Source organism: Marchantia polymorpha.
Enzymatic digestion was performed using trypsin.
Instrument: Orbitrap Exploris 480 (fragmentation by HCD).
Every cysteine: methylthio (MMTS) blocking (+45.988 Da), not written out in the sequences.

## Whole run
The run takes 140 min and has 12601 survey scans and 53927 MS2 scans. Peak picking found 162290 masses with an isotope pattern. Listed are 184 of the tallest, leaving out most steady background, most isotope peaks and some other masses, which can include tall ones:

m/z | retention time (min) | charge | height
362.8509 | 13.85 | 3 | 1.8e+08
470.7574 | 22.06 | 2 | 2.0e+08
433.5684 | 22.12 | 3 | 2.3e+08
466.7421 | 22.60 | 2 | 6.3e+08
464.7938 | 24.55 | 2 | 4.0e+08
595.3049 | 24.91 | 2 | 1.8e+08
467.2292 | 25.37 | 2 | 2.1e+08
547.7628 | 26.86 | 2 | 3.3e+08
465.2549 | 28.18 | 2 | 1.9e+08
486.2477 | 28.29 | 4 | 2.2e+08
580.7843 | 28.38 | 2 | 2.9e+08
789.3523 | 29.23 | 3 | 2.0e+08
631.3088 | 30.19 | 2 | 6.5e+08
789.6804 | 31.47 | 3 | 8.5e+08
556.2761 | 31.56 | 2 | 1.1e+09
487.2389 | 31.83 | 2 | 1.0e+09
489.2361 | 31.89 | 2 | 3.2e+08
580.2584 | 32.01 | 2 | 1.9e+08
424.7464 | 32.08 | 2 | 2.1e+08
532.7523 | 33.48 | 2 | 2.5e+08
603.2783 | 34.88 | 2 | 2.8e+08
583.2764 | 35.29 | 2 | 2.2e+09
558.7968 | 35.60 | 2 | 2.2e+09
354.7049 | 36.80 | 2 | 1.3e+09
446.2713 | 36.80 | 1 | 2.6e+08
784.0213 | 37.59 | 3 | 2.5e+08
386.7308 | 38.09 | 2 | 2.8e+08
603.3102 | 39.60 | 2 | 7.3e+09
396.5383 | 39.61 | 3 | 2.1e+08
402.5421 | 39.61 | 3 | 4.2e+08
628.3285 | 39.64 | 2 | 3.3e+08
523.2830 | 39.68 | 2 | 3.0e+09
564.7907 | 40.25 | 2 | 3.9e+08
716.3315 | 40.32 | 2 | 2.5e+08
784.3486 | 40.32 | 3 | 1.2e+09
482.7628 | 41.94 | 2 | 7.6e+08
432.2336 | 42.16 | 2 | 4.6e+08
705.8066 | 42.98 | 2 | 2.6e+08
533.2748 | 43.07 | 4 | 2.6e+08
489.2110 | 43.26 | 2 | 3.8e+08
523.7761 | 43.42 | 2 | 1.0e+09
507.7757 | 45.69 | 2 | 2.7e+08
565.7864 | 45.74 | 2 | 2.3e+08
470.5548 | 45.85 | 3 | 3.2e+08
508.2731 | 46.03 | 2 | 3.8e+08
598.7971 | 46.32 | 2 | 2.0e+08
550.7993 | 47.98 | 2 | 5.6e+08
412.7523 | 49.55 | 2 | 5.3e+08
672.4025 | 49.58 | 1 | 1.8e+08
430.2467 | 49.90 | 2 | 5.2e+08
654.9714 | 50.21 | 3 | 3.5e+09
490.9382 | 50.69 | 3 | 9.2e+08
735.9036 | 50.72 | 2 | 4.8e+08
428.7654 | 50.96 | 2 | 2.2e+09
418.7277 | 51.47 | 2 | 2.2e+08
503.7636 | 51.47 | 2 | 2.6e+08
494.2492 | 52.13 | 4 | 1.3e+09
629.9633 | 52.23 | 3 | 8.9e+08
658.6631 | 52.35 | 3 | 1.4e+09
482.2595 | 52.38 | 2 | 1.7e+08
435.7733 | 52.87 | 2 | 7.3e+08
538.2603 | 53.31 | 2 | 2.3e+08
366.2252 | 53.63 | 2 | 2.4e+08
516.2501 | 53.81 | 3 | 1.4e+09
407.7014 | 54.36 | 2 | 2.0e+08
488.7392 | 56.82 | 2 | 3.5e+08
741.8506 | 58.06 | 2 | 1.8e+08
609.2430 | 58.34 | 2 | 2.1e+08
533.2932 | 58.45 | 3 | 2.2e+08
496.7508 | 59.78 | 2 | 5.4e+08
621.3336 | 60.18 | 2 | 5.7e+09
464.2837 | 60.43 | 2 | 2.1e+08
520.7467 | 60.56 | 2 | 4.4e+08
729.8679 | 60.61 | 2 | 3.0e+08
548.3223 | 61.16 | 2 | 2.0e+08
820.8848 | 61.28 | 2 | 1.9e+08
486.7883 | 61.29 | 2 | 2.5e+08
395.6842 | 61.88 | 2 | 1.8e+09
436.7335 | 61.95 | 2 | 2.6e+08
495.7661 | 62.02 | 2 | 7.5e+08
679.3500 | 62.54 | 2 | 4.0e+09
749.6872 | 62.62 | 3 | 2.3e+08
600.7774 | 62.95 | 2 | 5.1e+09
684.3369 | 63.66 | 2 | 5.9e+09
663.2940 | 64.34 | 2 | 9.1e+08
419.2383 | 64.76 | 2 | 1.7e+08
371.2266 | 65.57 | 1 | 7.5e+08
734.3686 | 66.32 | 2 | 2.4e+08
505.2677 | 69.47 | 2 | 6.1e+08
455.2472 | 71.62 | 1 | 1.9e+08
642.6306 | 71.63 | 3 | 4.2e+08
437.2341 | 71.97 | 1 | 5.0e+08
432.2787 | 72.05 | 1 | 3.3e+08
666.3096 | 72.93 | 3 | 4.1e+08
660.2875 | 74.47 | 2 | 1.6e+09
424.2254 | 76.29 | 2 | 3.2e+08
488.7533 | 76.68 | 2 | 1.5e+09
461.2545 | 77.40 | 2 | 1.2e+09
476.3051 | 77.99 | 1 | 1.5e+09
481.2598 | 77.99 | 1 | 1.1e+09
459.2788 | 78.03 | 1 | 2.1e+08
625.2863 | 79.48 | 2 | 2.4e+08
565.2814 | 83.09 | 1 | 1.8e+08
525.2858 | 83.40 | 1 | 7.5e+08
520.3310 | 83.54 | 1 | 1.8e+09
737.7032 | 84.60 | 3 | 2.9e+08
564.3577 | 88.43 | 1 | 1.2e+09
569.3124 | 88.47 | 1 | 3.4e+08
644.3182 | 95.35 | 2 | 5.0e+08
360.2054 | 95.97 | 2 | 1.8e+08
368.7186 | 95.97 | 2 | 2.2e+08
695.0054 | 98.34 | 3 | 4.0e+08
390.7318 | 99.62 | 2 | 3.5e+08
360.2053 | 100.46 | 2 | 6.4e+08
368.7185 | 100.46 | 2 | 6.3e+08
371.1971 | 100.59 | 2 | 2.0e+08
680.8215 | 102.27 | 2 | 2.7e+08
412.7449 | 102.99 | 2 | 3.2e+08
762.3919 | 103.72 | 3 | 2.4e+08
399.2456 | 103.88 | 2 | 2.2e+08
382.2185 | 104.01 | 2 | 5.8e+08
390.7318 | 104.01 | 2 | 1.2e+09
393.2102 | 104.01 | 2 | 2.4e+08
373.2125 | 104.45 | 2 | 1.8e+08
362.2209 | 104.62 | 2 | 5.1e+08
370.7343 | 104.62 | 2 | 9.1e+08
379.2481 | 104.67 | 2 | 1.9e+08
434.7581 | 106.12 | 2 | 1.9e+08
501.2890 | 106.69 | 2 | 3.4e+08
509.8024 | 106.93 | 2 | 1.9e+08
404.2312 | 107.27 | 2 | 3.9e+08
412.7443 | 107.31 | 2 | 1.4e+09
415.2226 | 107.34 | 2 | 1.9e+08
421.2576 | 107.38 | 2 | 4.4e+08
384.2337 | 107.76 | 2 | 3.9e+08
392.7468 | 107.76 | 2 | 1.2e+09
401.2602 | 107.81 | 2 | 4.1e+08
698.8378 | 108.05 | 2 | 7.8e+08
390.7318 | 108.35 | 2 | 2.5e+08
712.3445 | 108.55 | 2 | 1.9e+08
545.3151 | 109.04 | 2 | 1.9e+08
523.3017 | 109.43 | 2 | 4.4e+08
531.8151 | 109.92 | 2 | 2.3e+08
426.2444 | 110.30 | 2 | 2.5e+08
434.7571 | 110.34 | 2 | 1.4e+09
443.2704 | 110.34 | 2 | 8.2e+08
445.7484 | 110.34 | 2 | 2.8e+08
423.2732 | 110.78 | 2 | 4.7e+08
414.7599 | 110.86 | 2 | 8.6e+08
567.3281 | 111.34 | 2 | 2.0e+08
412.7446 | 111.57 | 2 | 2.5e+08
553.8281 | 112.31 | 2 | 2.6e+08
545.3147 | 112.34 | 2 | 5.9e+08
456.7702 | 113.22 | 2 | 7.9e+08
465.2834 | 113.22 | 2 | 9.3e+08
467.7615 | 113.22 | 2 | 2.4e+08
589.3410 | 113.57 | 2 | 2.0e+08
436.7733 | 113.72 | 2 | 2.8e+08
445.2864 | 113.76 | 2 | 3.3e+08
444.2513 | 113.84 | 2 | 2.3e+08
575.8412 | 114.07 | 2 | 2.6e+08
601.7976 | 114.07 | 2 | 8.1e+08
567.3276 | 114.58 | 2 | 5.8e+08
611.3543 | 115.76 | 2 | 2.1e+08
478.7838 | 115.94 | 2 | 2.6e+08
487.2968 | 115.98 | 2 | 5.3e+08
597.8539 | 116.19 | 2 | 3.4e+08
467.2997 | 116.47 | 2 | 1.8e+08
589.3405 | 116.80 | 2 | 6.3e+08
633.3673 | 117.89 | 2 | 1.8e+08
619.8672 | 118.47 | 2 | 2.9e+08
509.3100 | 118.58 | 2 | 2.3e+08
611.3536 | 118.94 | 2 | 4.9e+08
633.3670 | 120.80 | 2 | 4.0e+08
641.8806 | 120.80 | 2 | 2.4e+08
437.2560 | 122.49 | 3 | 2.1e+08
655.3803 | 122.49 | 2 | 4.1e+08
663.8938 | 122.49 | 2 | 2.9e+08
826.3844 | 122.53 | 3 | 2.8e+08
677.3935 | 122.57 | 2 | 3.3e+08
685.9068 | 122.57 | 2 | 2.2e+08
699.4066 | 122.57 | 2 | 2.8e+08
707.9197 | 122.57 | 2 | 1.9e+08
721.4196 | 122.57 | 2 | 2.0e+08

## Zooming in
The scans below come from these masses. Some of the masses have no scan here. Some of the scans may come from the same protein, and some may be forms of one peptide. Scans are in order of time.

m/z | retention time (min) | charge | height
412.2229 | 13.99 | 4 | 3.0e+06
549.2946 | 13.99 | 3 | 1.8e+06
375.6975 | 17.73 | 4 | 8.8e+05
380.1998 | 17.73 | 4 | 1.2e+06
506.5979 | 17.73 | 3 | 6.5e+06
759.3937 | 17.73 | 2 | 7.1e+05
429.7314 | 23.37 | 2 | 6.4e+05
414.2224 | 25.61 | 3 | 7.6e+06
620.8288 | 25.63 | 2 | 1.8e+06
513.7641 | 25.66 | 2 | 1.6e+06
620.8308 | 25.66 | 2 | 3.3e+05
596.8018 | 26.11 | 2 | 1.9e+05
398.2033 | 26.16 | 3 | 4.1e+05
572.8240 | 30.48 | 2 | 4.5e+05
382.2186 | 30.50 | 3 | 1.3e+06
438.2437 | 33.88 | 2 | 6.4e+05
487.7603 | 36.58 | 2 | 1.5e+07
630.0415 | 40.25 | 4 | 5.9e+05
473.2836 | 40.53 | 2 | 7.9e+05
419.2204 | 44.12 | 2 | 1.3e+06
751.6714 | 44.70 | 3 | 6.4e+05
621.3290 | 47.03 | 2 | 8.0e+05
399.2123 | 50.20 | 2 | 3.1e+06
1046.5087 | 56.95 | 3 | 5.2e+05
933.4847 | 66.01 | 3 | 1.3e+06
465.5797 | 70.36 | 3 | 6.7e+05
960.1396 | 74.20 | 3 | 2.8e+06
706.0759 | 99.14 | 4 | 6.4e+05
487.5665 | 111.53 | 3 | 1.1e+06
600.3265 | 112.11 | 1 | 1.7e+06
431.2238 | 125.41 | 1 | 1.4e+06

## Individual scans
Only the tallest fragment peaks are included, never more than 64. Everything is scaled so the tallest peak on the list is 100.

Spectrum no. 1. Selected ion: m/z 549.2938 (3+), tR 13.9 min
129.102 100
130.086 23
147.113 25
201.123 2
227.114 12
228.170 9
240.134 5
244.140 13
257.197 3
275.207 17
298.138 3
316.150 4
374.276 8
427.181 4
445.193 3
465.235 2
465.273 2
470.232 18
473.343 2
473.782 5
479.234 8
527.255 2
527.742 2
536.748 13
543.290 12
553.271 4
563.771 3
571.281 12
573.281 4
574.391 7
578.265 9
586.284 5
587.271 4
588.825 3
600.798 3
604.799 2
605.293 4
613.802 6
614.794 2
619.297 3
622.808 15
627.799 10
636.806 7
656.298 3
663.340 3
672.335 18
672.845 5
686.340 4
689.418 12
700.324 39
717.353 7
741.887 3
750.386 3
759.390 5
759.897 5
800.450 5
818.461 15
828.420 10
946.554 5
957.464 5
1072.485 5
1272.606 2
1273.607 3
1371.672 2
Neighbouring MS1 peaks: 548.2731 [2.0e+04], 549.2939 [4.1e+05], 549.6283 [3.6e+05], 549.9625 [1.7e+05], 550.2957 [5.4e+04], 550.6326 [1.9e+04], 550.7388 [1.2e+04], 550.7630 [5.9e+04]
Rank 1: SRPETEKEDTVVKK
Conf.: very high
What each peak is: 129.10: y1-H2O, 130.09: y1-NH3, 147.11: y1, 201.12: internal TV, 227.11: b2-NH3, 228.17: internal VK, 244.14: b2, 257.20: y2-H2O, 275.21: y2, 298.14: internal DTV-H2O, 316.15: internal DTV, 374.28: y3, 445.19: internal EDTV, 465.27: y8-NH3 2+, 470.23: b4, 473.34: y4, 473.78: y8 2+, 479.23: b8 2+, 527.74: b9-H2O 2+, 536.75: b9 2+, 543.29: parent-H2O 3+, 553.27: b5-H2O, 571.28: b5, 574.39: y5, 578.27: b10-H2O 2+, 587.27: b10 2+, 588.83: y10 2+, 627.80: b11-H2O 2+, 636.81: b11 2+, 686.34: b12 2+, 689.42: y6, 700.32: b6, 750.39: b13 2+, 800.45: y7-H2O, 818.46: y7, 828.42: b7, 946.55: y8, 957.46: b8, 1072.49: b9, 1272.61: b11, 1273.61: b11 isotope, 1371.67: b12

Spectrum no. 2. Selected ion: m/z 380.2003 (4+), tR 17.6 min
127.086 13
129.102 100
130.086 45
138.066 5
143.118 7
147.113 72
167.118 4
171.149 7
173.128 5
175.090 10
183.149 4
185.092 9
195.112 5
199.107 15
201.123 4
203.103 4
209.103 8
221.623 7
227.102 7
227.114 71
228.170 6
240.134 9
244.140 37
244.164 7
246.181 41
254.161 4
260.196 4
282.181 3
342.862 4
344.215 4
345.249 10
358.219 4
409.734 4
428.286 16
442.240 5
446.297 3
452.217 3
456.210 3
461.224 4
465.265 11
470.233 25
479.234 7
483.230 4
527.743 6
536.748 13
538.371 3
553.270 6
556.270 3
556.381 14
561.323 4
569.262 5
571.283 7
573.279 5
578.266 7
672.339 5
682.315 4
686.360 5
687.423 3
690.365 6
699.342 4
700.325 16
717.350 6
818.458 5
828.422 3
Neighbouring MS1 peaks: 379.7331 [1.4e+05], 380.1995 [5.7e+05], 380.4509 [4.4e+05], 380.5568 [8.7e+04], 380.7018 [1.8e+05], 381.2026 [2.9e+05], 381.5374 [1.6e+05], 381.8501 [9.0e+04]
Compared with scan 1, this peptide measures about 128.09 Da lighter. Recurring here: scan 1's b2, b4, b5, b6, b7, b8 2+, b9 2+ and y1. Moved by the same mass: scan 1's y3 to 246.18 (y2 here), y4 to 345.25 (y3 here), y5 to 446.30 (y4 here), y6 to 561.32 (y5 here), y7 to 690.37 (y6 here).
Rank 1: SRPETEKEDTVVK
Conf.: very high
What each peak is: 129.10: y1-H2O, 130.09: y1-NH3, 147.11: y1, 173.13: y3 2+, 199.11: internal PE-CO, 201.12: internal TV, 227.10: internal PE, 227.11: b2-NH3, 228.17: y2-H2O, 244.14: b2, 246.18: y2, 254.16: internal RP, 345.25: y3, 409.73: y7 2+, 428.29: y4-H2O, 442.24: a4, 446.30: y4, 470.23: b4, 479.23: b8 2+, 527.74: b9-H2O 2+, 536.75: b9 2+, 553.27: b5-H2O, 561.32: y5, 571.28: b5, 578.27: b10-H2O 2+, 682.32: b6-H2O, 690.37: y6, 700.33: b6, 818.46: y7, 828.42: b7

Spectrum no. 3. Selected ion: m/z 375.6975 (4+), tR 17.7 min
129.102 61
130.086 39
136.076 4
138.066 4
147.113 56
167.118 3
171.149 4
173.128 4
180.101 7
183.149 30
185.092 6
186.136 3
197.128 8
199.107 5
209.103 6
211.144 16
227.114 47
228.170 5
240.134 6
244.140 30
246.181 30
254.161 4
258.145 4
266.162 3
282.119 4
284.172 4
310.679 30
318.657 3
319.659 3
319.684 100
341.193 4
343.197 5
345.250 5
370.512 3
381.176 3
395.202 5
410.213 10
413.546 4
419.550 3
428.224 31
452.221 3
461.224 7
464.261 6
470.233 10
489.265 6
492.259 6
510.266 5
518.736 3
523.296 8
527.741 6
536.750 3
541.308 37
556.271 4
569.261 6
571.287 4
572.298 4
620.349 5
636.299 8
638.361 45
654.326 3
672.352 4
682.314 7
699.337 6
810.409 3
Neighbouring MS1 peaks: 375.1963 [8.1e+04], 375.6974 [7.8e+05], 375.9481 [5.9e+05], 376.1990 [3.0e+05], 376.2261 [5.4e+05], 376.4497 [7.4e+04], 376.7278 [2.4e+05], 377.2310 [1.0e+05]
Rank 1: SRPETE[Dehydrated]KEDTVVK
Conf.: very low
Competing matches: SRPET[Dehydrated]EKEDTVVK [very low]; SRPETEKEDT[Dehydrated]VVK [very low]; SRPETEKED[Dehydrated]TVVK [very low]
The peaks do not settle the modification site.
What each peak is for the leading candidate: 129.10: y1-H2O, 130.09: y1-NH3, 147.11: y1, 173.13: y3 2+, 227.11: b2-NH3, 228.17: y2-H2O, 244.14: b2, 246.18: y2, 341.19: b3, 345.25: y3, 419.55: y11 3+, 452.22: b4-H2O, 461.22: b8-H2O 2+, 470.23: b4, 518.74: b9-H2O 2+, 527.74: b9 2+, 569.26: b10-H2O 2+, 571.29: b5, 672.35: y6-H2O, 682.31: b6, 810.41: b7

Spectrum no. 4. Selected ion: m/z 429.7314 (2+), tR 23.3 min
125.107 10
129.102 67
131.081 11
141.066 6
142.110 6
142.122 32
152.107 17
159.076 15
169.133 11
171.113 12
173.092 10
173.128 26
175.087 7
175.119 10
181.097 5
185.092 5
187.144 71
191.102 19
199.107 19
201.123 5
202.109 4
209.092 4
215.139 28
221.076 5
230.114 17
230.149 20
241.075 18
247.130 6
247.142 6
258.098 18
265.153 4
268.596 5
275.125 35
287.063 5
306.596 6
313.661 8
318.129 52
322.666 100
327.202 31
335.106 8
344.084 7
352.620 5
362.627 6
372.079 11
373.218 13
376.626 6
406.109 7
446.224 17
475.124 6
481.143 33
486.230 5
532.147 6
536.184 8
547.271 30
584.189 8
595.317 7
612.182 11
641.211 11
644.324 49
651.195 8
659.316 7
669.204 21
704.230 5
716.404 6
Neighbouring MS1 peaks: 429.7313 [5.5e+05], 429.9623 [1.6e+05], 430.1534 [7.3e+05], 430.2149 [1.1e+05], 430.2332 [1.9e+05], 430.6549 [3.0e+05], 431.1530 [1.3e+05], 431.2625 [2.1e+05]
Rank 1: LTPTKPSD
Conf.: very high
What each peak is: 187.14: a2, 215.14: b2, 221.08: y2, 313.66: y6-H2O 2+, 318.13: y3, 322.67: y6 2+, 327.20: internal PTK, 446.22: y4, 547.27: y5, 644.32: y6

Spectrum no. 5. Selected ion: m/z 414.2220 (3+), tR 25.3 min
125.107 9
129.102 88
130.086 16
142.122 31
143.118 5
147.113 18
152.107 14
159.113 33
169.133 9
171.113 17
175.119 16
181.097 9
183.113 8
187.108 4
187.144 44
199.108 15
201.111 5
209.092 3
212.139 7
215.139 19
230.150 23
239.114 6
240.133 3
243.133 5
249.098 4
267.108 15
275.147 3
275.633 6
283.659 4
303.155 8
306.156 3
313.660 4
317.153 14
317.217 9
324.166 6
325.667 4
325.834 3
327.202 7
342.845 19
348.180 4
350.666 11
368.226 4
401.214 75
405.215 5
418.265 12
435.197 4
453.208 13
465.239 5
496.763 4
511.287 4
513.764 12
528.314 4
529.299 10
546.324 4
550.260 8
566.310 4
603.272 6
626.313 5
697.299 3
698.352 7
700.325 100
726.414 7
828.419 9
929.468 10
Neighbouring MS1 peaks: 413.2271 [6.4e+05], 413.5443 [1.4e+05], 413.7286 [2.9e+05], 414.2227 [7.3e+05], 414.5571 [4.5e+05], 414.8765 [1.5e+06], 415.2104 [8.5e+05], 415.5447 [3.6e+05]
Against scan 4, the neutral mass is about 382.20 Da heavier. Shared peaks include scan 4's b2. Shifted by that mass, divided by the ion's charge: that scan's y2 to 603.27 (y5 here), y3 to 700.33 (y6 here), y4 to 828.42 (y7 here), y5 to 929.47 (y8 here), y6 2+ to 513.76 (y9 2+ here).
Rank 1: LTPTKPSDPER
Conf.: very high
What each peak is: 175.12: y1, 187.14: a2, 201.11: y3 2+, 215.14: b2, 327.20: internal PTK, 342.85: y9 3+, 350.67: y6 2+, 401.21: y3, 465.24: y8 2+, 511.29: internal PTKPS, 513.76: y9 2+, 603.27: y5, 626.31: internal PTKPSD, 700.33: y6, 828.42: y7, 929.47: y8
Probable second peptide in the scan: SVHEPM[Oxidation]QTGLK, 3+, precursor 414.88. Ions: 147.11: y1, 187.11: b2, 317.22: y3, 324.17: b3, 418.27: y4, 453.21: b4, 546.32: y5, 550.26: b5, 697.30: b6

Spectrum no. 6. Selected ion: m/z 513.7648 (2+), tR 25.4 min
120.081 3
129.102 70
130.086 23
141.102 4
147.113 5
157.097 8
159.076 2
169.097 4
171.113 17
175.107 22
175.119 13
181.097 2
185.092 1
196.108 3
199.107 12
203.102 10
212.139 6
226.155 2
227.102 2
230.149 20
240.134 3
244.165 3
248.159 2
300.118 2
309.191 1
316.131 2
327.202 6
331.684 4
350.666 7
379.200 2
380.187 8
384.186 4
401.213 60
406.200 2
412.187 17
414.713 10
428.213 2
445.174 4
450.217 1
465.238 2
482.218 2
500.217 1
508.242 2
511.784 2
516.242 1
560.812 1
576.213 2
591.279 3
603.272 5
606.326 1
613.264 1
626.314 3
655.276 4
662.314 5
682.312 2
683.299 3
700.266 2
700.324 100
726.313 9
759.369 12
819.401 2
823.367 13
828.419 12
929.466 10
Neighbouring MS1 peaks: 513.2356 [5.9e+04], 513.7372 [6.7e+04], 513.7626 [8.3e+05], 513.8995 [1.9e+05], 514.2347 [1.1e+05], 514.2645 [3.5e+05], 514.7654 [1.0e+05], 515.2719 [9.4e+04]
Relative to scan 5, the neutral mass is about 214.13 Da lighter. Shared peaks include scan 5's y1, y3, y5, y6, y6 2+, y7, y8 and y8 2+.
Rank 1: PTKPSDPER
Conf.: very high
What each peak is: 157.10: internal PS-CO, 171.11: a2, 175.12: y1, 181.10: b2-H2O, 185.09: internal PS, 199.11: b2, 212.14: internal TK-H2O, 226.16: internal KP, 227.10: internal PE, 230.15: internal TK, 300.12: internal PSD, 309.19: b3-H2O, 327.20: b3, 350.67: y6 2+, 384.19: y3-NH3, 401.21: y3, 406.20: y7-NH3 2+, 414.71: y7 2+, 428.21: internal KPSD, 465.24: y8 2+, 516.24: y4, 603.27: y5, 626.31: b6, 682.31: y6-H2O, 683.30: y6-NH3, 700.32: y6, 828.42: y7, 929.47: y8

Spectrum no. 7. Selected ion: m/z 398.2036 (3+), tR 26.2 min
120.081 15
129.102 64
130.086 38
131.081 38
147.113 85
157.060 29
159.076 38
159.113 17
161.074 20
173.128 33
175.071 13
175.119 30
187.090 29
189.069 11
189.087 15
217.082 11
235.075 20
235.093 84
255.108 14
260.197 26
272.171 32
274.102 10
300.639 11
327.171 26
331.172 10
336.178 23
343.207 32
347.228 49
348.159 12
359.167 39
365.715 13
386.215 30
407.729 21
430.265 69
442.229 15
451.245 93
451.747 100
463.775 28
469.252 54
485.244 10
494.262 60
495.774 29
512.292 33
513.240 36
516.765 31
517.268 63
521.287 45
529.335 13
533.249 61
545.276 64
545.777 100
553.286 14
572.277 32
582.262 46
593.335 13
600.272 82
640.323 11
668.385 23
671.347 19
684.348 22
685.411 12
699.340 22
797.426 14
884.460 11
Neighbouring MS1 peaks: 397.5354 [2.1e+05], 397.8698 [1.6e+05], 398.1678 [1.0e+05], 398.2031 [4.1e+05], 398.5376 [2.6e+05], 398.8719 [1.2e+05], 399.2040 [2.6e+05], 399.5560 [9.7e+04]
Rank 1: SDRPGSVM[Oxidation]SLK
Conf.: very high
What each peak is: 129.10: y1-H2O, 130.09: y1-NH3, 147.11: y1, 175.07: a2, 260.20: y2, 300.64: b6 2+, 331.17: a3, 347.23: y3, 348.16: internal M[Oxidation]SL, 359.17: b3, 430.27: y4-CH4SO, 463.78: y9-CH4SO 2+, 485.24: a5, 494.26: y4, 495.77: y9 2+, 513.24: b5, 521.29: y10-CH4SO 2+, 529.34: y5-CH4SO, 553.29: y10 2+, 572.28: a6, 582.26: b6-H2O, 593.34: y5, 600.27: b6, 671.35: a7, 699.34: b7

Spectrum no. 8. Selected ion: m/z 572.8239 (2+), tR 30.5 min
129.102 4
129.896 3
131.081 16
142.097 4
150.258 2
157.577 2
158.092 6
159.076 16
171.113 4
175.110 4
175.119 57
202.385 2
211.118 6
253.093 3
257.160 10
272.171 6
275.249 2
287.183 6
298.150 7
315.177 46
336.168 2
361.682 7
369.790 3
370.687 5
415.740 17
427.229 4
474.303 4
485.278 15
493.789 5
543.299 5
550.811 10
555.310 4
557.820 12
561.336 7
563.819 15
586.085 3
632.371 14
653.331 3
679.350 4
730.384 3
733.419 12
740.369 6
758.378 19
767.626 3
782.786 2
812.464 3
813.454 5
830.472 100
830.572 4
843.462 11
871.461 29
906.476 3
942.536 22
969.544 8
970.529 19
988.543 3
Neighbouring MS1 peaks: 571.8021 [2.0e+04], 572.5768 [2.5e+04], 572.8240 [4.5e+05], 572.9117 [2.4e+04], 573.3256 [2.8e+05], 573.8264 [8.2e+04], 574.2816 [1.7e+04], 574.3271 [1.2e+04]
Rank 1: SARPTASSLVR
Conf.: very high
What each peak is: 131.08: a2, 158.09: y1-NH3, 159.08: b2, 175.12: y1, 257.16: y2-NH3, 287.18: a3, 298.15: b3-NH3, 315.18: b3, 370.69: b8-H2O 2+, 415.74: y8 2+, 427.23: b9-H2O 2+, 474.30: y4, 485.28: y9-NH3 2+, 493.79: y9 2+, 561.34: y5, 563.82: parent-H2O 2+, 632.37: y6, 653.33: b7-H2O, 730.38: a8, 733.42: y7, 740.37: b8-H2O, 758.38: b8, 812.46: y8-H2O, 830.47: y8, 843.46: a9, 871.46: b9, 942.54: a10, 969.54: y9-NH3, 970.53: b10

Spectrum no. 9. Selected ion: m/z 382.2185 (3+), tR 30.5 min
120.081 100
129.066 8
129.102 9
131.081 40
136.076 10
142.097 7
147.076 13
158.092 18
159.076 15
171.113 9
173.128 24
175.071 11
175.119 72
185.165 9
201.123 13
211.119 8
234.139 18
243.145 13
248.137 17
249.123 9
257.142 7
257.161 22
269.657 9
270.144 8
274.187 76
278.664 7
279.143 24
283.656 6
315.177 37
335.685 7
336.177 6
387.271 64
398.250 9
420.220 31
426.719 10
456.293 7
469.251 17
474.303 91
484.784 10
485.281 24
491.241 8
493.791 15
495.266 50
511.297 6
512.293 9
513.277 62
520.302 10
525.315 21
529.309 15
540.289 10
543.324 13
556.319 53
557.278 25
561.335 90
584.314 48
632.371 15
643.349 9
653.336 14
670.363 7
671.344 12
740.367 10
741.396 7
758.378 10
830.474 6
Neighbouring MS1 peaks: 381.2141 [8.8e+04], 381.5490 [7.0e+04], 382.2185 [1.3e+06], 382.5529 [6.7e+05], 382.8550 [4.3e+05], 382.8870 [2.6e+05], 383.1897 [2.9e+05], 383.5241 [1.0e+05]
Same neutral mass as scan 8, in a different charge state and at about the same time. The peaks in common include scan 8's b3, b8, y1, y4, y5, y6, y8 and y9 2+.
Rank 1: SARPTASSLVR
Conf.: very high
What each peak is: 131.08: a2, 147.08: internal SS-CO, 158.09: b3 2+, 159.08: b2, 173.13: internal SL-CO, 175.07: internal SS, 175.12: y1, 201.12: internal SL, 248.14: b5-H2O 2+, 257.14: b5 2+, 257.16: y2-NH3, 270.14: internal PTA, 274.19: y2, 283.66: b6-H2O 2+, 315.18: b3, 336.18: b7 2+, 387.27: y3, 456.29: y4-H2O, 474.30: y4, 484.78: y9-H2O 2+, 485.28: y9-NH3 2+, 493.79: y9 2+, 495.27: b5-H2O, 513.28: b5, 520.30: y10-H2O 2+, 529.31: y10 2+, 543.32: y5-H2O, 556.32: a6, 561.34: y5, 584.31: b6, 632.37: y6, 643.35: a7, 653.34: b7-H2O, 671.34: b7, 740.37: b8-H2O, 758.38: b8, 830.47: y8
Probable second peptide in the scan: FEEALHGTSR, 3+, precursor 382.86. Ions: 420.22: y4, 557.28: y5, 670.36: y6, 741.40: y7

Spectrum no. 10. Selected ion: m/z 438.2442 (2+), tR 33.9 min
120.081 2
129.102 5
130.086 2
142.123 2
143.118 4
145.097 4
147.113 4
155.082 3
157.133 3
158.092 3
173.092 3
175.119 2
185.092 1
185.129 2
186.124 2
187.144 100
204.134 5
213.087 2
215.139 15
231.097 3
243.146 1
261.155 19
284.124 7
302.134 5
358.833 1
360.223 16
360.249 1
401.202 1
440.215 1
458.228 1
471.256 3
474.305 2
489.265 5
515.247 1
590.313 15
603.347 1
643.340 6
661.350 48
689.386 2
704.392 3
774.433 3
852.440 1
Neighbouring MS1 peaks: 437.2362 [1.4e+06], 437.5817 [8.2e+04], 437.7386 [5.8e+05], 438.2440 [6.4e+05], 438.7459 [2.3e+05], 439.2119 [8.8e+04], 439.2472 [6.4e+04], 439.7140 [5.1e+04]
Rank 1: TLATEVGGK
Conf.: very high
What each peak is: 129.10: y1-H2O, 130.09: y1-NH3, 145.10: internal AT-CO, 147.11: y1, 155.08: internal AT-H2O, 157.13: internal LA-CO, 173.09: internal AT, 185.13: internal LA, 186.12: y2-H2O, 187.14: a2, 204.13: y2, 213.09: internal TE-H2O, 215.14: b2, 231.10: internal TE, 243.15: y3-H2O, 261.16: y3, 284.12: internal ATE-H2O, 302.13: internal ATE, 360.22: y4, 401.20: internal ATEV, 471.26: y5-H2O, 489.27: y5, 590.31: y6, 643.34: y7-H2O, 661.35: y7, 774.43: y8

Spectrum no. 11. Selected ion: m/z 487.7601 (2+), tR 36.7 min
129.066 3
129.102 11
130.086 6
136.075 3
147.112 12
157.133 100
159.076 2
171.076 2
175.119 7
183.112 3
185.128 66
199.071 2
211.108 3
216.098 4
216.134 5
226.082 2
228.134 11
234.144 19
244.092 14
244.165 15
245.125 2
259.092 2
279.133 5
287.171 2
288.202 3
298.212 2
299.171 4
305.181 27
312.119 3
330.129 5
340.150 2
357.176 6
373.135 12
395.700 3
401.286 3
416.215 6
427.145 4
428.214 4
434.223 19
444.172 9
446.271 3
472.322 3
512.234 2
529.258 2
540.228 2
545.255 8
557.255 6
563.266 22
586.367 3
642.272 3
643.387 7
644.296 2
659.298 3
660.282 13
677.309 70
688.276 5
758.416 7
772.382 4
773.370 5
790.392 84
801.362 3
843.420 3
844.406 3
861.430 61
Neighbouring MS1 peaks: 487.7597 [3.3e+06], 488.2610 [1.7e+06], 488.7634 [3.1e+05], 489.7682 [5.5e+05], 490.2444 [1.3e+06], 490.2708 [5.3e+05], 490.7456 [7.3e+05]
Rank 1: LALNEEASK
Conf.: very high
What each peak is: 129.10: y1-H2O, 130.09: y1-NH3, 147.11: y1, 157.13: a2, 159.08: internal AS, 185.13: b2, 216.10: internal NE-CO, 216.13: y2-H2O, 226.08: internal NE-H2O, 228.13: internal LN, 234.14: y2, 244.09: internal NE, 259.09: internal EE, 287.17: y3-H2O, 298.21: b3, 299.17: internal ALN, 305.18: y3, 312.12: internal EEA-H2O, 330.13: internal EEA, 357.18: internal LNE, 373.14: internal NEE, 395.70: y7 2+, 416.22: y4-H2O, 428.21: internal ALNE, 434.22: y4, 444.17: internal NEEA, 545.26: y5-H2O, 563.27: y5, 659.30: y6-H2O, 660.28: y6-NH3, 677.31: y6, 772.38: y7-H2O, 773.37: y7-NH3, 790.39: y7, 843.42: y8-H2O, 844.41: y8-NH3, 861.43: y8

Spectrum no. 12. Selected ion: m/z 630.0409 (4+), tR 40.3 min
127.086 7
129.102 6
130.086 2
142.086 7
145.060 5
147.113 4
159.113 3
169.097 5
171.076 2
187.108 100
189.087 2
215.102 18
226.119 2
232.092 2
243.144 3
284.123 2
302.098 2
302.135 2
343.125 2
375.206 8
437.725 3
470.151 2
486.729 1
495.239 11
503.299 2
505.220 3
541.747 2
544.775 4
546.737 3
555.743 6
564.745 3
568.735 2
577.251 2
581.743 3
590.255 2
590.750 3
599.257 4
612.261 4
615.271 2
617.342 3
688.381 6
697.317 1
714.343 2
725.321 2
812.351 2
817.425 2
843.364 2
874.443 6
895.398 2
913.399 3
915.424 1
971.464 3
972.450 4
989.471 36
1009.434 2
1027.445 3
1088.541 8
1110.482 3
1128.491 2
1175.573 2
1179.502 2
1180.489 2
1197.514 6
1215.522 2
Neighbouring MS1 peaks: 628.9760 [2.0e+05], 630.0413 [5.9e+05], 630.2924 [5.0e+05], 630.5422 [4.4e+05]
Rank 1: DVSGSELNHSTNTSVN[Deamidated]GEANKPMK
Conf.: very high
What each peak is: 129.10: y1-H2O, 130.09: y1-NH3, 145.06: internal SG, 147.11: y1, 171.08: internal ST-H2O, 187.11: a2, 189.09: internal ST, 215.10: b2, 232.09: internal SGS, 243.14: internal NK, 284.12: b3-H2O, 302.10: internal N[Deamidated]GE, 302.14: b3, 375.21: y3, 437.73: y8 2+, 486.73: y9-NH3 2+, 495.24: y9 2+, 503.30: y4, 544.78: y10 2+, 555.74: b11-NH3 2+, 612.26: b12-H2O 2+, 617.34: y5, 688.38: y6, 817.43: y7, 874.44: y8, 915.42: y17 2+, 971.46: y9-H2O, 972.45: y9-NH3, 989.47: y9, 1088.54: y10, 1175.57: y11

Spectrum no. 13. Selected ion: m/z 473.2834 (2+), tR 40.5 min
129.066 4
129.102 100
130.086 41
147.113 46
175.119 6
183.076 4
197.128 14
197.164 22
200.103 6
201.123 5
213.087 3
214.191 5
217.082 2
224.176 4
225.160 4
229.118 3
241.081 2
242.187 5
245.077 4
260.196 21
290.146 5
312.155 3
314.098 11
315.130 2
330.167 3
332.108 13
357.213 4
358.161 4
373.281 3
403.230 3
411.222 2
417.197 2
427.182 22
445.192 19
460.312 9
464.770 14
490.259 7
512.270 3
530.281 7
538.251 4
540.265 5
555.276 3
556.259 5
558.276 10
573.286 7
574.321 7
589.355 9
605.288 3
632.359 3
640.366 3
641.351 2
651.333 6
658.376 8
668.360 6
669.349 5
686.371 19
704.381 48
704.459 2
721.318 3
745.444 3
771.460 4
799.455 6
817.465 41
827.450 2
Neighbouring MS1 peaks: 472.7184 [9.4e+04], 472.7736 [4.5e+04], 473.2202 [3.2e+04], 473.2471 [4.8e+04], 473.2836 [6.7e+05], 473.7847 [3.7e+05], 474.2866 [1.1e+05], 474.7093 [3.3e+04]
Rank 1: KIDESLIK
Conf.: very high
What each peak is: 129.10: y1-H2O, 130.09: y1-NH3, 147.11: y1, 201.12: internal SL, 214.19: a2, 217.08: internal ES, 224.18: b2-H2O, 225.16: b2-NH3, 229.12: internal ID, 242.19: b2, 245.08: internal DE, 260.20: y2, 312.16: internal ESL-H2O, 314.10: internal DES-H2O, 330.17: internal ESL, 332.11: internal DES, 357.21: b3, 358.16: internal IDE, 373.28: y3, 445.19: internal IDES, 460.31: y4, 464.77: parent-NH3 2+, 555.28: b5-H2O, 556.26: b5-NH3, 573.29: b5, 589.36: y5, 658.38: a6, 668.36: b6-H2O, 669.35: b6-NH3, 686.37: b6, 704.38: y6, 771.46: a7, 799.46: b7, 817.47: y7

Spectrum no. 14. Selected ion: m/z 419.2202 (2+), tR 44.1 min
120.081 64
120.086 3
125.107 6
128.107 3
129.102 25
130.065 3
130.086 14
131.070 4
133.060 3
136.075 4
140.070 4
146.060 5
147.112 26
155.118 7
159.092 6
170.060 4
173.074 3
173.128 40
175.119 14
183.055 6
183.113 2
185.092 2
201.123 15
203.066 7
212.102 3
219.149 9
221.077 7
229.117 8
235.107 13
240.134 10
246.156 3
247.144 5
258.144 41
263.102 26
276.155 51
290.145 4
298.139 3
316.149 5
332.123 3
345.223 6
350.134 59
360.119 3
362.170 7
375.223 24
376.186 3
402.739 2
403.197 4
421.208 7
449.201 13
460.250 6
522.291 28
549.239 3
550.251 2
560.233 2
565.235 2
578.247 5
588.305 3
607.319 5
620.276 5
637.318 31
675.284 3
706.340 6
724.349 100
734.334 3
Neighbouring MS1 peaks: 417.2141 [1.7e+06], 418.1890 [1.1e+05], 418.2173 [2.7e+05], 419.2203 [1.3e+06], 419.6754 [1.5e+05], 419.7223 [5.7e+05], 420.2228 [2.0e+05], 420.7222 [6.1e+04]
Rank 1: LSDFVEK
Conf.: very high
What each peak is: 120.08: imm. F, 129.10: y1-H2O, 130.09: y1-NH3, 147.11: y1, 173.13: a2, 183.11: b2-H2O, 201.12: b2, 203.07: internal SD, 219.15: internal FV-CO, 229.12: internal VE, 235.11: internal DF-CO, 247.14: internal FV, 258.14: y2-H2O, 263.10: internal DF, 276.16: y2, 298.14: b3-H2O, 316.15: b3, 332.12: internal SDF-H2O, 350.13: internal SDF, 362.17: internal DFV, 375.22: y3, 376.19: internal FVE, 449.20: internal SDFV, 522.29: y4, 637.32: y5, 706.34: y6-H2O, 724.35: y6

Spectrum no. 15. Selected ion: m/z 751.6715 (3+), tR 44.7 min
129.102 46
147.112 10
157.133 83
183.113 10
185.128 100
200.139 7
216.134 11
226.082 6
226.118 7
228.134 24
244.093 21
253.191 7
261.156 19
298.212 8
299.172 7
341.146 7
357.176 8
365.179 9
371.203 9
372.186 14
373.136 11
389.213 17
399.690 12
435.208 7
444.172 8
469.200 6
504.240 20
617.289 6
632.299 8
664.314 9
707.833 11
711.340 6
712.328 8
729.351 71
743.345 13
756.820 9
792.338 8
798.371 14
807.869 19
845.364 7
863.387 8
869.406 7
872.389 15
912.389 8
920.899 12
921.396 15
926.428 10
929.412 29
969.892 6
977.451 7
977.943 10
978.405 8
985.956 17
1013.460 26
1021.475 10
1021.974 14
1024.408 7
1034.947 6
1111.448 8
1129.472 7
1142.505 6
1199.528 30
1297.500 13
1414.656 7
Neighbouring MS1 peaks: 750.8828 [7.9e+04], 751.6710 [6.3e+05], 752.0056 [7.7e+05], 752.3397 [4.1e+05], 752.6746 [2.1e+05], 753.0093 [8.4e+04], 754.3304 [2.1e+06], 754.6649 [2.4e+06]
Compared with scan 11, the neutral mass is about 1278.49 Da heavier. Recurring here: that scan's b2, b3 and y1. Moved by the same mass, divided by the ion's charge: scan 11's y7 2+ to 1034.95 (y19 2+ here).
Rank 1: LALNEEASKGESGAS[Phospho]PQDQNK
Conf.: very high
What each peak is: 129.10: y1-H2O, 147.11: y1, 157.13: a2, 185.13: b2, 200.14: internal LN-CO, 216.13: internal SK, 226.08: internal NE-H2O, 226.12: internal PQ, 228.13: internal LN, 244.09: internal NE, 261.16: y2, 298.21: b3, 299.17: internal ALN, 341.15: internal PQD, 357.18: internal LNE, 365.18: y6 2+, 371.20: y3-H2O, 372.19: y3-NH3, 373.14: internal NEE, 389.21: y3, 399.69: y7-H3PO4 2+, 435.21: y8-H3PO4 2+, 444.17: internal NEEA, 469.20: internal PQDQ, 504.24: y4, 632.30: y5, 664.31: y13-H3PO4 2+, 707.83: y14-H3PO4 2+, 711.34: y6-H2O, 712.33: y6-NH3, 729.35: y6, 743.35: y15-H3PO4 2+, 756.82: y14 2+, 792.34: y15 2+, 798.37: y7-H3PO4, 807.87: y16-H3PO4 2+, 869.41: y8-H3PO4, 872.39: y17-H3PO4 2+, 926.43: y9-H3PO4, 929.41: y18-H3PO4 2+, 969.89: y18-NH3 2+, 978.41: y18 2+, 985.96: y19-H3PO4 2+, 1013.46: y10-H3PO4, 1021.48: y20-H3PO4 2+, 1021.97: y20-H3PO4 2+ isotope, 1024.41: y9, 1034.95: y19 2+, 1111.45: y10, 1142.51: y11-H3PO4, 1199.53: y12-H3PO4, 1297.50: y12, 1414.66: y14-H3PO4

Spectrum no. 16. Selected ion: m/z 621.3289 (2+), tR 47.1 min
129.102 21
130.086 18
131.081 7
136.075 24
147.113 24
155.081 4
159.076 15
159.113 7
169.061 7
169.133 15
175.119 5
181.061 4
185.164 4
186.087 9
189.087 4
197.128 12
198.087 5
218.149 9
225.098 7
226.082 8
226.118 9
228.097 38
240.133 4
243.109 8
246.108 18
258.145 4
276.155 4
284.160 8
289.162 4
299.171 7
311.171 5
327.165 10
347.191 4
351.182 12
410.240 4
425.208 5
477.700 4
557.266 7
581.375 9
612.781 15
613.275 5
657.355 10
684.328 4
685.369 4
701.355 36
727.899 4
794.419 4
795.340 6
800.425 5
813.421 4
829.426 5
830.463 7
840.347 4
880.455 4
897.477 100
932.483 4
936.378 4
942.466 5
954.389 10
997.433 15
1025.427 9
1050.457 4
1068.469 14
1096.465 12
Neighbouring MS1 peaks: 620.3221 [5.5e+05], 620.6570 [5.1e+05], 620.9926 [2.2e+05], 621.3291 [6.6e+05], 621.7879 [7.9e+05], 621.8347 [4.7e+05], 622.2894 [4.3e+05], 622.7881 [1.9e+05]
Rank 1: SASVPVPVSENR
Conf.: very high
What each peak is: 131.08: a2, 159.08: b2, 175.12: y1, 228.10: b3-H2O, 240.13: internal ASV-H2O, 246.11: b3, 258.15: internal ASV, 284.16: internal SVP, 289.16: y2, 327.17: b4-H2O, 351.18: y6 2+, 684.33: y6-NH3, 701.36: y6, 800.43: y7, 880.46: y8-NH3, 897.48: y8

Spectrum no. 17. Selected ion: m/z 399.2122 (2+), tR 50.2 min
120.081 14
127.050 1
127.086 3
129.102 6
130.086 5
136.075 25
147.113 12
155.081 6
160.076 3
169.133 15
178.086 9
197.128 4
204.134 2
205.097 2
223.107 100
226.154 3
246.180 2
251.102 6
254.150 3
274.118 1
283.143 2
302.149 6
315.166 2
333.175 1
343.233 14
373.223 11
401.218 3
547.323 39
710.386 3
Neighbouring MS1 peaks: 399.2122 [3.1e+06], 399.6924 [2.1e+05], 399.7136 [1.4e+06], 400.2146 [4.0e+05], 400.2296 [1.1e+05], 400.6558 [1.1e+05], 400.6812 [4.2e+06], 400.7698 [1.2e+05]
Rank 1: SYFGPVK
Conf.: high
What each peak is: 120.08: imm. F, 127.09: internal GP-CO, 129.10: y1-H2O, 130.09: y1-NH3, 136.08: imm. Y, 147.11: y1, 155.08: internal GP, 169.13: internal PV-CO, 197.13: internal PV, 205.10: internal FG, 223.11: a2, 246.18: y2, 251.10: b2, 254.15: internal GPV, 302.15: internal FGP, 343.23: y3, 401.22: internal FGPV, 547.32: y5, 710.39: y6

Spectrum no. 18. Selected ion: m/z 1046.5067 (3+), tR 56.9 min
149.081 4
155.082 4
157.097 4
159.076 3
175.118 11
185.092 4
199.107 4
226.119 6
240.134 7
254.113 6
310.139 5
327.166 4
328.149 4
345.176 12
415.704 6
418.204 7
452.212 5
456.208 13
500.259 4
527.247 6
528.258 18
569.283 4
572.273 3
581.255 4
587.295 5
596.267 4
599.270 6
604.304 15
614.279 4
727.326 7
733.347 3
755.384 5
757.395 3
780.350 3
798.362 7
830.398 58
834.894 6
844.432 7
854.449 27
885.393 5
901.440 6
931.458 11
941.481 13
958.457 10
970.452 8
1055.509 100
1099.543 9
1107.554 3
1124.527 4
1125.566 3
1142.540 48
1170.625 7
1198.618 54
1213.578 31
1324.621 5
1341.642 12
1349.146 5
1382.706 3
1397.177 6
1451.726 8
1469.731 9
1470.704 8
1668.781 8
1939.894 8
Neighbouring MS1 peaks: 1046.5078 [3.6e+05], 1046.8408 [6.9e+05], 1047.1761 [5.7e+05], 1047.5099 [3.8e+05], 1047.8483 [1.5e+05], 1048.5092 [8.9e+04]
Rank 1: ASVSPPPAHSPAVPSSPTEQASPGAPESVQDR
Conf.: very high
What each peak is: 155.08: internal PG, 157.10: internal SP-CO, 159.08: b2, 175.12: y1, 185.09: internal SP, 199.11: internal PT, 226.12: internal PGA, 240.13: b3-H2O, 310.14: internal PTE-H2O, 327.17: b4-H2O, 328.15: internal PTE, 345.18: b4, 415.70: y7 2+, 418.20: y3, 452.21: internal PGAPE, 456.21: internal PTEQ, 500.26: internal PPPAH, 527.25: internal PTEQA, 528.26: y10 2+, 587.30: internal PPPAHS, 599.27: internal PSSPTE, 604.30: y5, 614.28: internal PTEQAS, 727.33: y14-NH3 2+, 733.35: y6, 830.40: y7, 834.89: y16 2+, 844.43: b9, 901.44: y8, 931.46: b10, 958.46: y9, 970.45: y19 2+, 1055.51: y10, 1099.54: b12, 1124.53: y11-H2O, 1142.54: y11, 1170.63: a13, 1198.62: b13, 1213.58: y12, 1324.62: y13-NH3, 1341.64: y13, 1382.71: b15, 1397.18: y28 2+, 1451.73: b16-H2O, 1469.73: b16, 1668.78: y16, 1939.89: y19

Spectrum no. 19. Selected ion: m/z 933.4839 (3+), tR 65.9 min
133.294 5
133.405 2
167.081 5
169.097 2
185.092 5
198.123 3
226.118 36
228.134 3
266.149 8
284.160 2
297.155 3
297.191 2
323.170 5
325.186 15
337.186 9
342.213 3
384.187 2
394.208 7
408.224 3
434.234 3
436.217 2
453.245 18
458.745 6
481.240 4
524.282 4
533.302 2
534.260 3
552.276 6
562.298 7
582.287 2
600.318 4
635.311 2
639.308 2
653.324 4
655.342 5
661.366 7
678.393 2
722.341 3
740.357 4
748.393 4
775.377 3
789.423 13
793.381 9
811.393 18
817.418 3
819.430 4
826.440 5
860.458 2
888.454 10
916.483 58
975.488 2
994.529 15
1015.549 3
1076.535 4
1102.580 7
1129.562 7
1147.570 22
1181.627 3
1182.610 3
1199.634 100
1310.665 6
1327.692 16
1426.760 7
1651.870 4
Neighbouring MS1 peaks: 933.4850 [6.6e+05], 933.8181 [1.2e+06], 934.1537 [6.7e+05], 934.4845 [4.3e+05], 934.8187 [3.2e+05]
Rank 1: ATSPPQASAPPAAPQVQPSVPASQVASTR
Conf.: very high
What each peak is: 167.08: internal SP-H2O, 169.10: internal AP, 185.09: internal SP, 198.12: internal PQ-CO, 226.12: internal PQ, 228.13: internal QV, 266.15: internal APP, 284.16: internal PSV, 297.16: internal PQA, 323.17: internal PPQ, 325.19: internal PQV, 337.19: internal APPA, 384.19: internal PQAS, 394.21: internal PPQA, 434.23: y4, 436.22: b5-H2O, 453.25: internal PQVQ, 458.75: y9 2+, 481.24: internal PPQAS, 533.30: y5, 552.28: internal PPQASA, 562.30: internal PPAAPQ, 582.29: b6, 600.32: y12 2+, 635.31: b7-H2O, 653.32: b7, 655.34: y13-H2O 2+, 661.37: y6, 722.34: b8-H2O, 740.36: b8, 748.39: y7, 793.38: b9-H2O, 811.39: b9, 819.43: y8, 826.44: y16 2+, 916.48: y9, 994.53: y20 2+, 1015.55: y10, 1076.54: b12, 1102.58: y11, 1129.56: b13-H2O, 1147.57: b13, 1181.63: y12-H2O, 1182.61: y12-NH3, 1199.63: y12, 1310.67: y13-NH3, 1327.69: y13, 1426.76: y14, 1651.87: y16

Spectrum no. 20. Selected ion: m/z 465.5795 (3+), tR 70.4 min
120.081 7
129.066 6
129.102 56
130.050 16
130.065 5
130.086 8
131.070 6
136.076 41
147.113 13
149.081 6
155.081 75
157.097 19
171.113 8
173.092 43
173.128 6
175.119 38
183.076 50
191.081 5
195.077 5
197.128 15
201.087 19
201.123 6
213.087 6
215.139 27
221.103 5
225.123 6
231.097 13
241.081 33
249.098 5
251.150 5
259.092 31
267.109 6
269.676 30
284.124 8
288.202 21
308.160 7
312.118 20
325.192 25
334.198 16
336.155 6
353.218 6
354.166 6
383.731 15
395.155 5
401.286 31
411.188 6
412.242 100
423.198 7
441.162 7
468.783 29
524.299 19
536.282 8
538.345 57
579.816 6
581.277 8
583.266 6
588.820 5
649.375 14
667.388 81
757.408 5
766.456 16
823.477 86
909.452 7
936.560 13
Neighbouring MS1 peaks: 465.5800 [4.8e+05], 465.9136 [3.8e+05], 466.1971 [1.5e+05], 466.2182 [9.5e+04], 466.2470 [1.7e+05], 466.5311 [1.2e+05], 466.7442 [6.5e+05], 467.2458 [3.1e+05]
Rank 1: EAEEIGVEHLLR
Conf.: very high
What each peak is: 129.10: internal GV-CO, 157.10: internal GV, 171.11: internal IG, 173.09: a2, 175.12: y1, 183.08: b2-H2O, 201.09: b2, 231.10: internal EE-CO, 241.08: internal EE-H2O, 249.10: internal EH-H2O, 251.15: internal HL, 259.09: internal EE, 267.11: internal EH, 269.68: y4 2+, 288.20: y2, 312.12: b3-H2O, 325.19: y5-H2O 2+, 334.20: y5 2+, 383.73: y6 2+, 401.29: y3, 412.24: y7 2+, 423.20: internal GVEH, 441.16: b4-H2O, 468.78: y8 2+, 524.30: y9-H2O 2+, 538.35: y4, 588.82: y10-H2O 2+, 649.38: y5-H2O, 667.39: y5, 766.46: y6, 823.48: y7, 936.56: y8

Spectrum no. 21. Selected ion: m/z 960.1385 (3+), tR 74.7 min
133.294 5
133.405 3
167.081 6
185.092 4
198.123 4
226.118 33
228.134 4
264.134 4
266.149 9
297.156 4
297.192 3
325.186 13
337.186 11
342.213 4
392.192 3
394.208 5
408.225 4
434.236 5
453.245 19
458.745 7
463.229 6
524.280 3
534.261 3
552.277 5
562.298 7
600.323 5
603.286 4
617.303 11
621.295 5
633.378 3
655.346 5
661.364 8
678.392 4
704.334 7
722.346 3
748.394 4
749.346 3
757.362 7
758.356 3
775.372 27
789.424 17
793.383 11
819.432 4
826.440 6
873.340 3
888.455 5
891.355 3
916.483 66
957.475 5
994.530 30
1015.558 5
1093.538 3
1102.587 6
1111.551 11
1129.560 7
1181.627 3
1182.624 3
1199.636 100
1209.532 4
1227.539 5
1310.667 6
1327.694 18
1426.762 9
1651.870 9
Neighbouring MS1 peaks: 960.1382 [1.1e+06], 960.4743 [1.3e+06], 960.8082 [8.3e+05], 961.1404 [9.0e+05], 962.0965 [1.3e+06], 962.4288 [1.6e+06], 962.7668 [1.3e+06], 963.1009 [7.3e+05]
Against scan 19, the neutral mass is about 79.96 Da heavier. The peaks in common include that scan's y11, y12, y12 2+, y13, y14, y16, y16 2+ and y20 2+. Shifted by that mass: scan 19's b9 to 891.36, b13 to 1227.54.
Rank 1: ATS[Phospho]PPQASAPPAAPQVQPSVPASQVASTR
Conf.: moderate
Competing matches: ATSPPQAS[Phospho]APPAAPQVQPSVPASQVASTR [very low]; AT[Phospho]SPPQASAPPAAPQVQPSVPASQVASTR [very low]
The peaks do not settle the modification site.
What each peak is for the leading candidate: 167.08: internal PS-H2O, 185.09: internal PS, 198.12: internal PQ-CO, 226.12: internal PQ, 228.13: internal QV, 266.15: internal APP, 297.16: internal PQA, 325.19: internal PQV, 337.19: internal APPA, 394.21: internal PPQA, 434.24: y4, 453.25: internal PQVQ, 458.75: y9 2+, 552.28: internal PPQASA, 562.30: internal PPAAPQ, 600.32: y12 2+, 655.35: y13-H2O 2+, 661.36: y6, 722.35: b8-H3PO4, 748.39: y7, 793.38: b9-H3PO4, 819.43: y8, 826.44: y16 2+, 873.34: b9-H2O, 891.36: b9, 916.48: y9, 994.53: y20 2+, 1015.56: y10, 1102.59: y11, 1129.56: b13-H3PO4, 1181.63: y12-H2O, 1182.62: y12-H2O isotope, 1199.64: y12, 1209.53: b13-H2O, 1227.54: b13, 1310.67: y13-NH3, 1327.69: y13, 1426.76: y14, 1651.87: y16

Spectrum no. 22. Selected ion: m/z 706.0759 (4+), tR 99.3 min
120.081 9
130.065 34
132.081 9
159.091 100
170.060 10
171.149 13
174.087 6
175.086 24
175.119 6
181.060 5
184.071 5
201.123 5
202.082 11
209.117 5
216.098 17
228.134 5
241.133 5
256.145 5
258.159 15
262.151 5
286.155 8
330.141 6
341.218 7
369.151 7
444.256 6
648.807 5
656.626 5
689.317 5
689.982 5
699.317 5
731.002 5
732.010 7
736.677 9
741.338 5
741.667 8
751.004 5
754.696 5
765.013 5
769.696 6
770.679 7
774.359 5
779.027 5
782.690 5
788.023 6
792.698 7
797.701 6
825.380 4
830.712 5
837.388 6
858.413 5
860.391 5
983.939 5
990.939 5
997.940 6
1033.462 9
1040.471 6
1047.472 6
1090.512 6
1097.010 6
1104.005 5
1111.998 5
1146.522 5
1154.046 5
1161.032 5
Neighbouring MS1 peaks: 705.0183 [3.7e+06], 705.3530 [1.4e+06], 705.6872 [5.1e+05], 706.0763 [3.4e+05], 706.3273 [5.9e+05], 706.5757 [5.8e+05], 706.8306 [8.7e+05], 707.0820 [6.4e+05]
Rank 1: unidentified

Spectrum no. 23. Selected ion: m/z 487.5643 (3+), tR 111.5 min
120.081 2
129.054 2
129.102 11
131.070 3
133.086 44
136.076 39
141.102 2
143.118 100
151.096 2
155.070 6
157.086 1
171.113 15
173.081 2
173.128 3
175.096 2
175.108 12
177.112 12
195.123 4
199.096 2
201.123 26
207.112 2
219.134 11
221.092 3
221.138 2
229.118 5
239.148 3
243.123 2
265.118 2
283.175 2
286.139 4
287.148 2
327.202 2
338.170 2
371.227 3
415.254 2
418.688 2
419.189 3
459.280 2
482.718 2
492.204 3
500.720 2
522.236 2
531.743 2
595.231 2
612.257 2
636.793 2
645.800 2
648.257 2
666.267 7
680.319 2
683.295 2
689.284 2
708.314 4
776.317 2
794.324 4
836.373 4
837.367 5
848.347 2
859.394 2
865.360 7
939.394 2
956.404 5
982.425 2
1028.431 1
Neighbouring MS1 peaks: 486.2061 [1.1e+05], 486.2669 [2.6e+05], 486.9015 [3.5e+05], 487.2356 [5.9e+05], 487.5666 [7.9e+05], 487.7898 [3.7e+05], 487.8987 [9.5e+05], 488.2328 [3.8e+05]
Rank 1: no confident match

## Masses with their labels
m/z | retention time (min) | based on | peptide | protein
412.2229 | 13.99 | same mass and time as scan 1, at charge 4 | SRPETEKEDTVVKK | DUF4005 domain-containing protein (A0A176W4N4)
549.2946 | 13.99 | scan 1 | SRPETEKEDTVVKK | DUF4005 domain-containing protein (A0A176W4N4)
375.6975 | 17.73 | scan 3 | SRPETE[Dehydrated]KEDTVVK (only a guess) | DUF4005 domain-containing protein (A0A176W4N4), if the peptide is right
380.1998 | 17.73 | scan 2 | SRPETEKEDTVVK | DUF4005 domain-containing protein (A0A176W4N4)
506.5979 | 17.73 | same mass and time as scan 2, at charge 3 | SRPETEKEDTVVK | DUF4005 domain-containing protein (A0A176W4N4)
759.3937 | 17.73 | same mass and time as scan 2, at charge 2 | SRPETEKEDTVVK | DUF4005 domain-containing protein (A0A176W4N4)
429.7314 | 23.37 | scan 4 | LTPTKPSD | DUF4005 domain-containing protein (A0A176W4N4)
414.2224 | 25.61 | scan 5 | LTPTKPSDPER | DUF4005 domain-containing protein (A0A176W4N4)
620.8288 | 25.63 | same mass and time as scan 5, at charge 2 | LTPTKPSDPER | DUF4005 domain-containing protein (A0A176W4N4)
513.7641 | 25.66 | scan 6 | PTKPSDPER | DUF4005 domain-containing protein (A0A176W4N4)
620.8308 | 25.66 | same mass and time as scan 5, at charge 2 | LTPTKPSDPER | DUF4005 domain-containing protein (A0A176W4N4)
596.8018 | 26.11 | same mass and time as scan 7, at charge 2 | SDRPGSVM[Oxidation]SLK | DUF4005 domain-containing protein (A0A176W4N4)
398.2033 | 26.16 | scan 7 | SDRPGSVM[Oxidation]SLK | DUF4005 domain-containing protein (A0A176W4N4)
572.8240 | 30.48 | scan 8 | SARPTASSLVR | DUF4005 domain-containing protein (A0A176W4N4)
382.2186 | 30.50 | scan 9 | SARPTASSLVR | DUF4005 domain-containing protein (A0A176W4N4)
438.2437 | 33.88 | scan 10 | TLATEVGGK | MPN domain-containing protein (A0A176VQB3)
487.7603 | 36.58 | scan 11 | LALNEEASK | DUF4005 domain-containing protein (A0A176W4N4)
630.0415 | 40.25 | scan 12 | DVSGSELNHSTNTSVN[Deamidated]GEANKPMK | DUF4005 domain-containing protein (A0A176W4N4)
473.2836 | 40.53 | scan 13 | KIDESLIK | Peptidase M16 N-terminal domain-containing protein (A0A176WJH7)
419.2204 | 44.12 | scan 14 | LSDFVEK | CBM20 domain-containing protein (A0A176WC31)
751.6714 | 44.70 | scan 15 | LALNEEASKGESGAS[Phospho]PQDQNK | DUF4005 domain-containing protein (A0A176W4N4)
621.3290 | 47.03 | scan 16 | SASVPVPVSENR | CBM20 domain-containing protein (A0A176WC31)
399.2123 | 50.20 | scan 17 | SYFGPVK | DUF4005 domain-containing protein (A0A176W4N4)
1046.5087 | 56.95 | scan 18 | ASVSPPPAHSPAVPSSPTEQASPGAPESVQDR | DUF4005 domain-containing protein (A0A176W4N4)
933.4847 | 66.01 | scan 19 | ATSPPQASAPPAAPQVQPSVPASQVASTR | DUF4005 domain-containing protein (A0A176W4N4)
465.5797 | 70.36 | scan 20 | EAEEIGVEHLLR | MPN domain-containing protein (A0A176VQB3)
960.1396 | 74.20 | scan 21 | ATS[Phospho]PPQASAPPAAPQVQPSVPASQVASTR (site uncertain) | DUF4005 domain-containing protein (A0A176W4N4)
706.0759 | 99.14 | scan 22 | unassigned | -
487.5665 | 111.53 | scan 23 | unassigned | -
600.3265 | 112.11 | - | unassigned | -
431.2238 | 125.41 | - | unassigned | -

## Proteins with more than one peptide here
- Scans 1, 2, 4, 5, 6, 7, 8, 9, 11, 12, 15, 17, 18, 19 and 21: 13 peptides of DUF4005 domain-containing protein (AXG93_1062s1190, A0A176W4N4). These scans cover residues 59-79, 309-319, 415-443, 499-530, 620-633, 649-659 and 665-706 of its 901 residues. Scan 3 may belong here too.
- Scans 10 and 20: 2 peptides of MPN domain-containing protein (AXG93_2930s1010, A0A176VQB3). These scans cover residues 174-185 and 194-202 of its 313 residues.
- Scans 14 and 16: 2 peptides of CBM20 domain-containing protein (AXG93_4295s1460, A0A176WC31). These scans cover residues 233-244 and 647-653 of its 870 residues.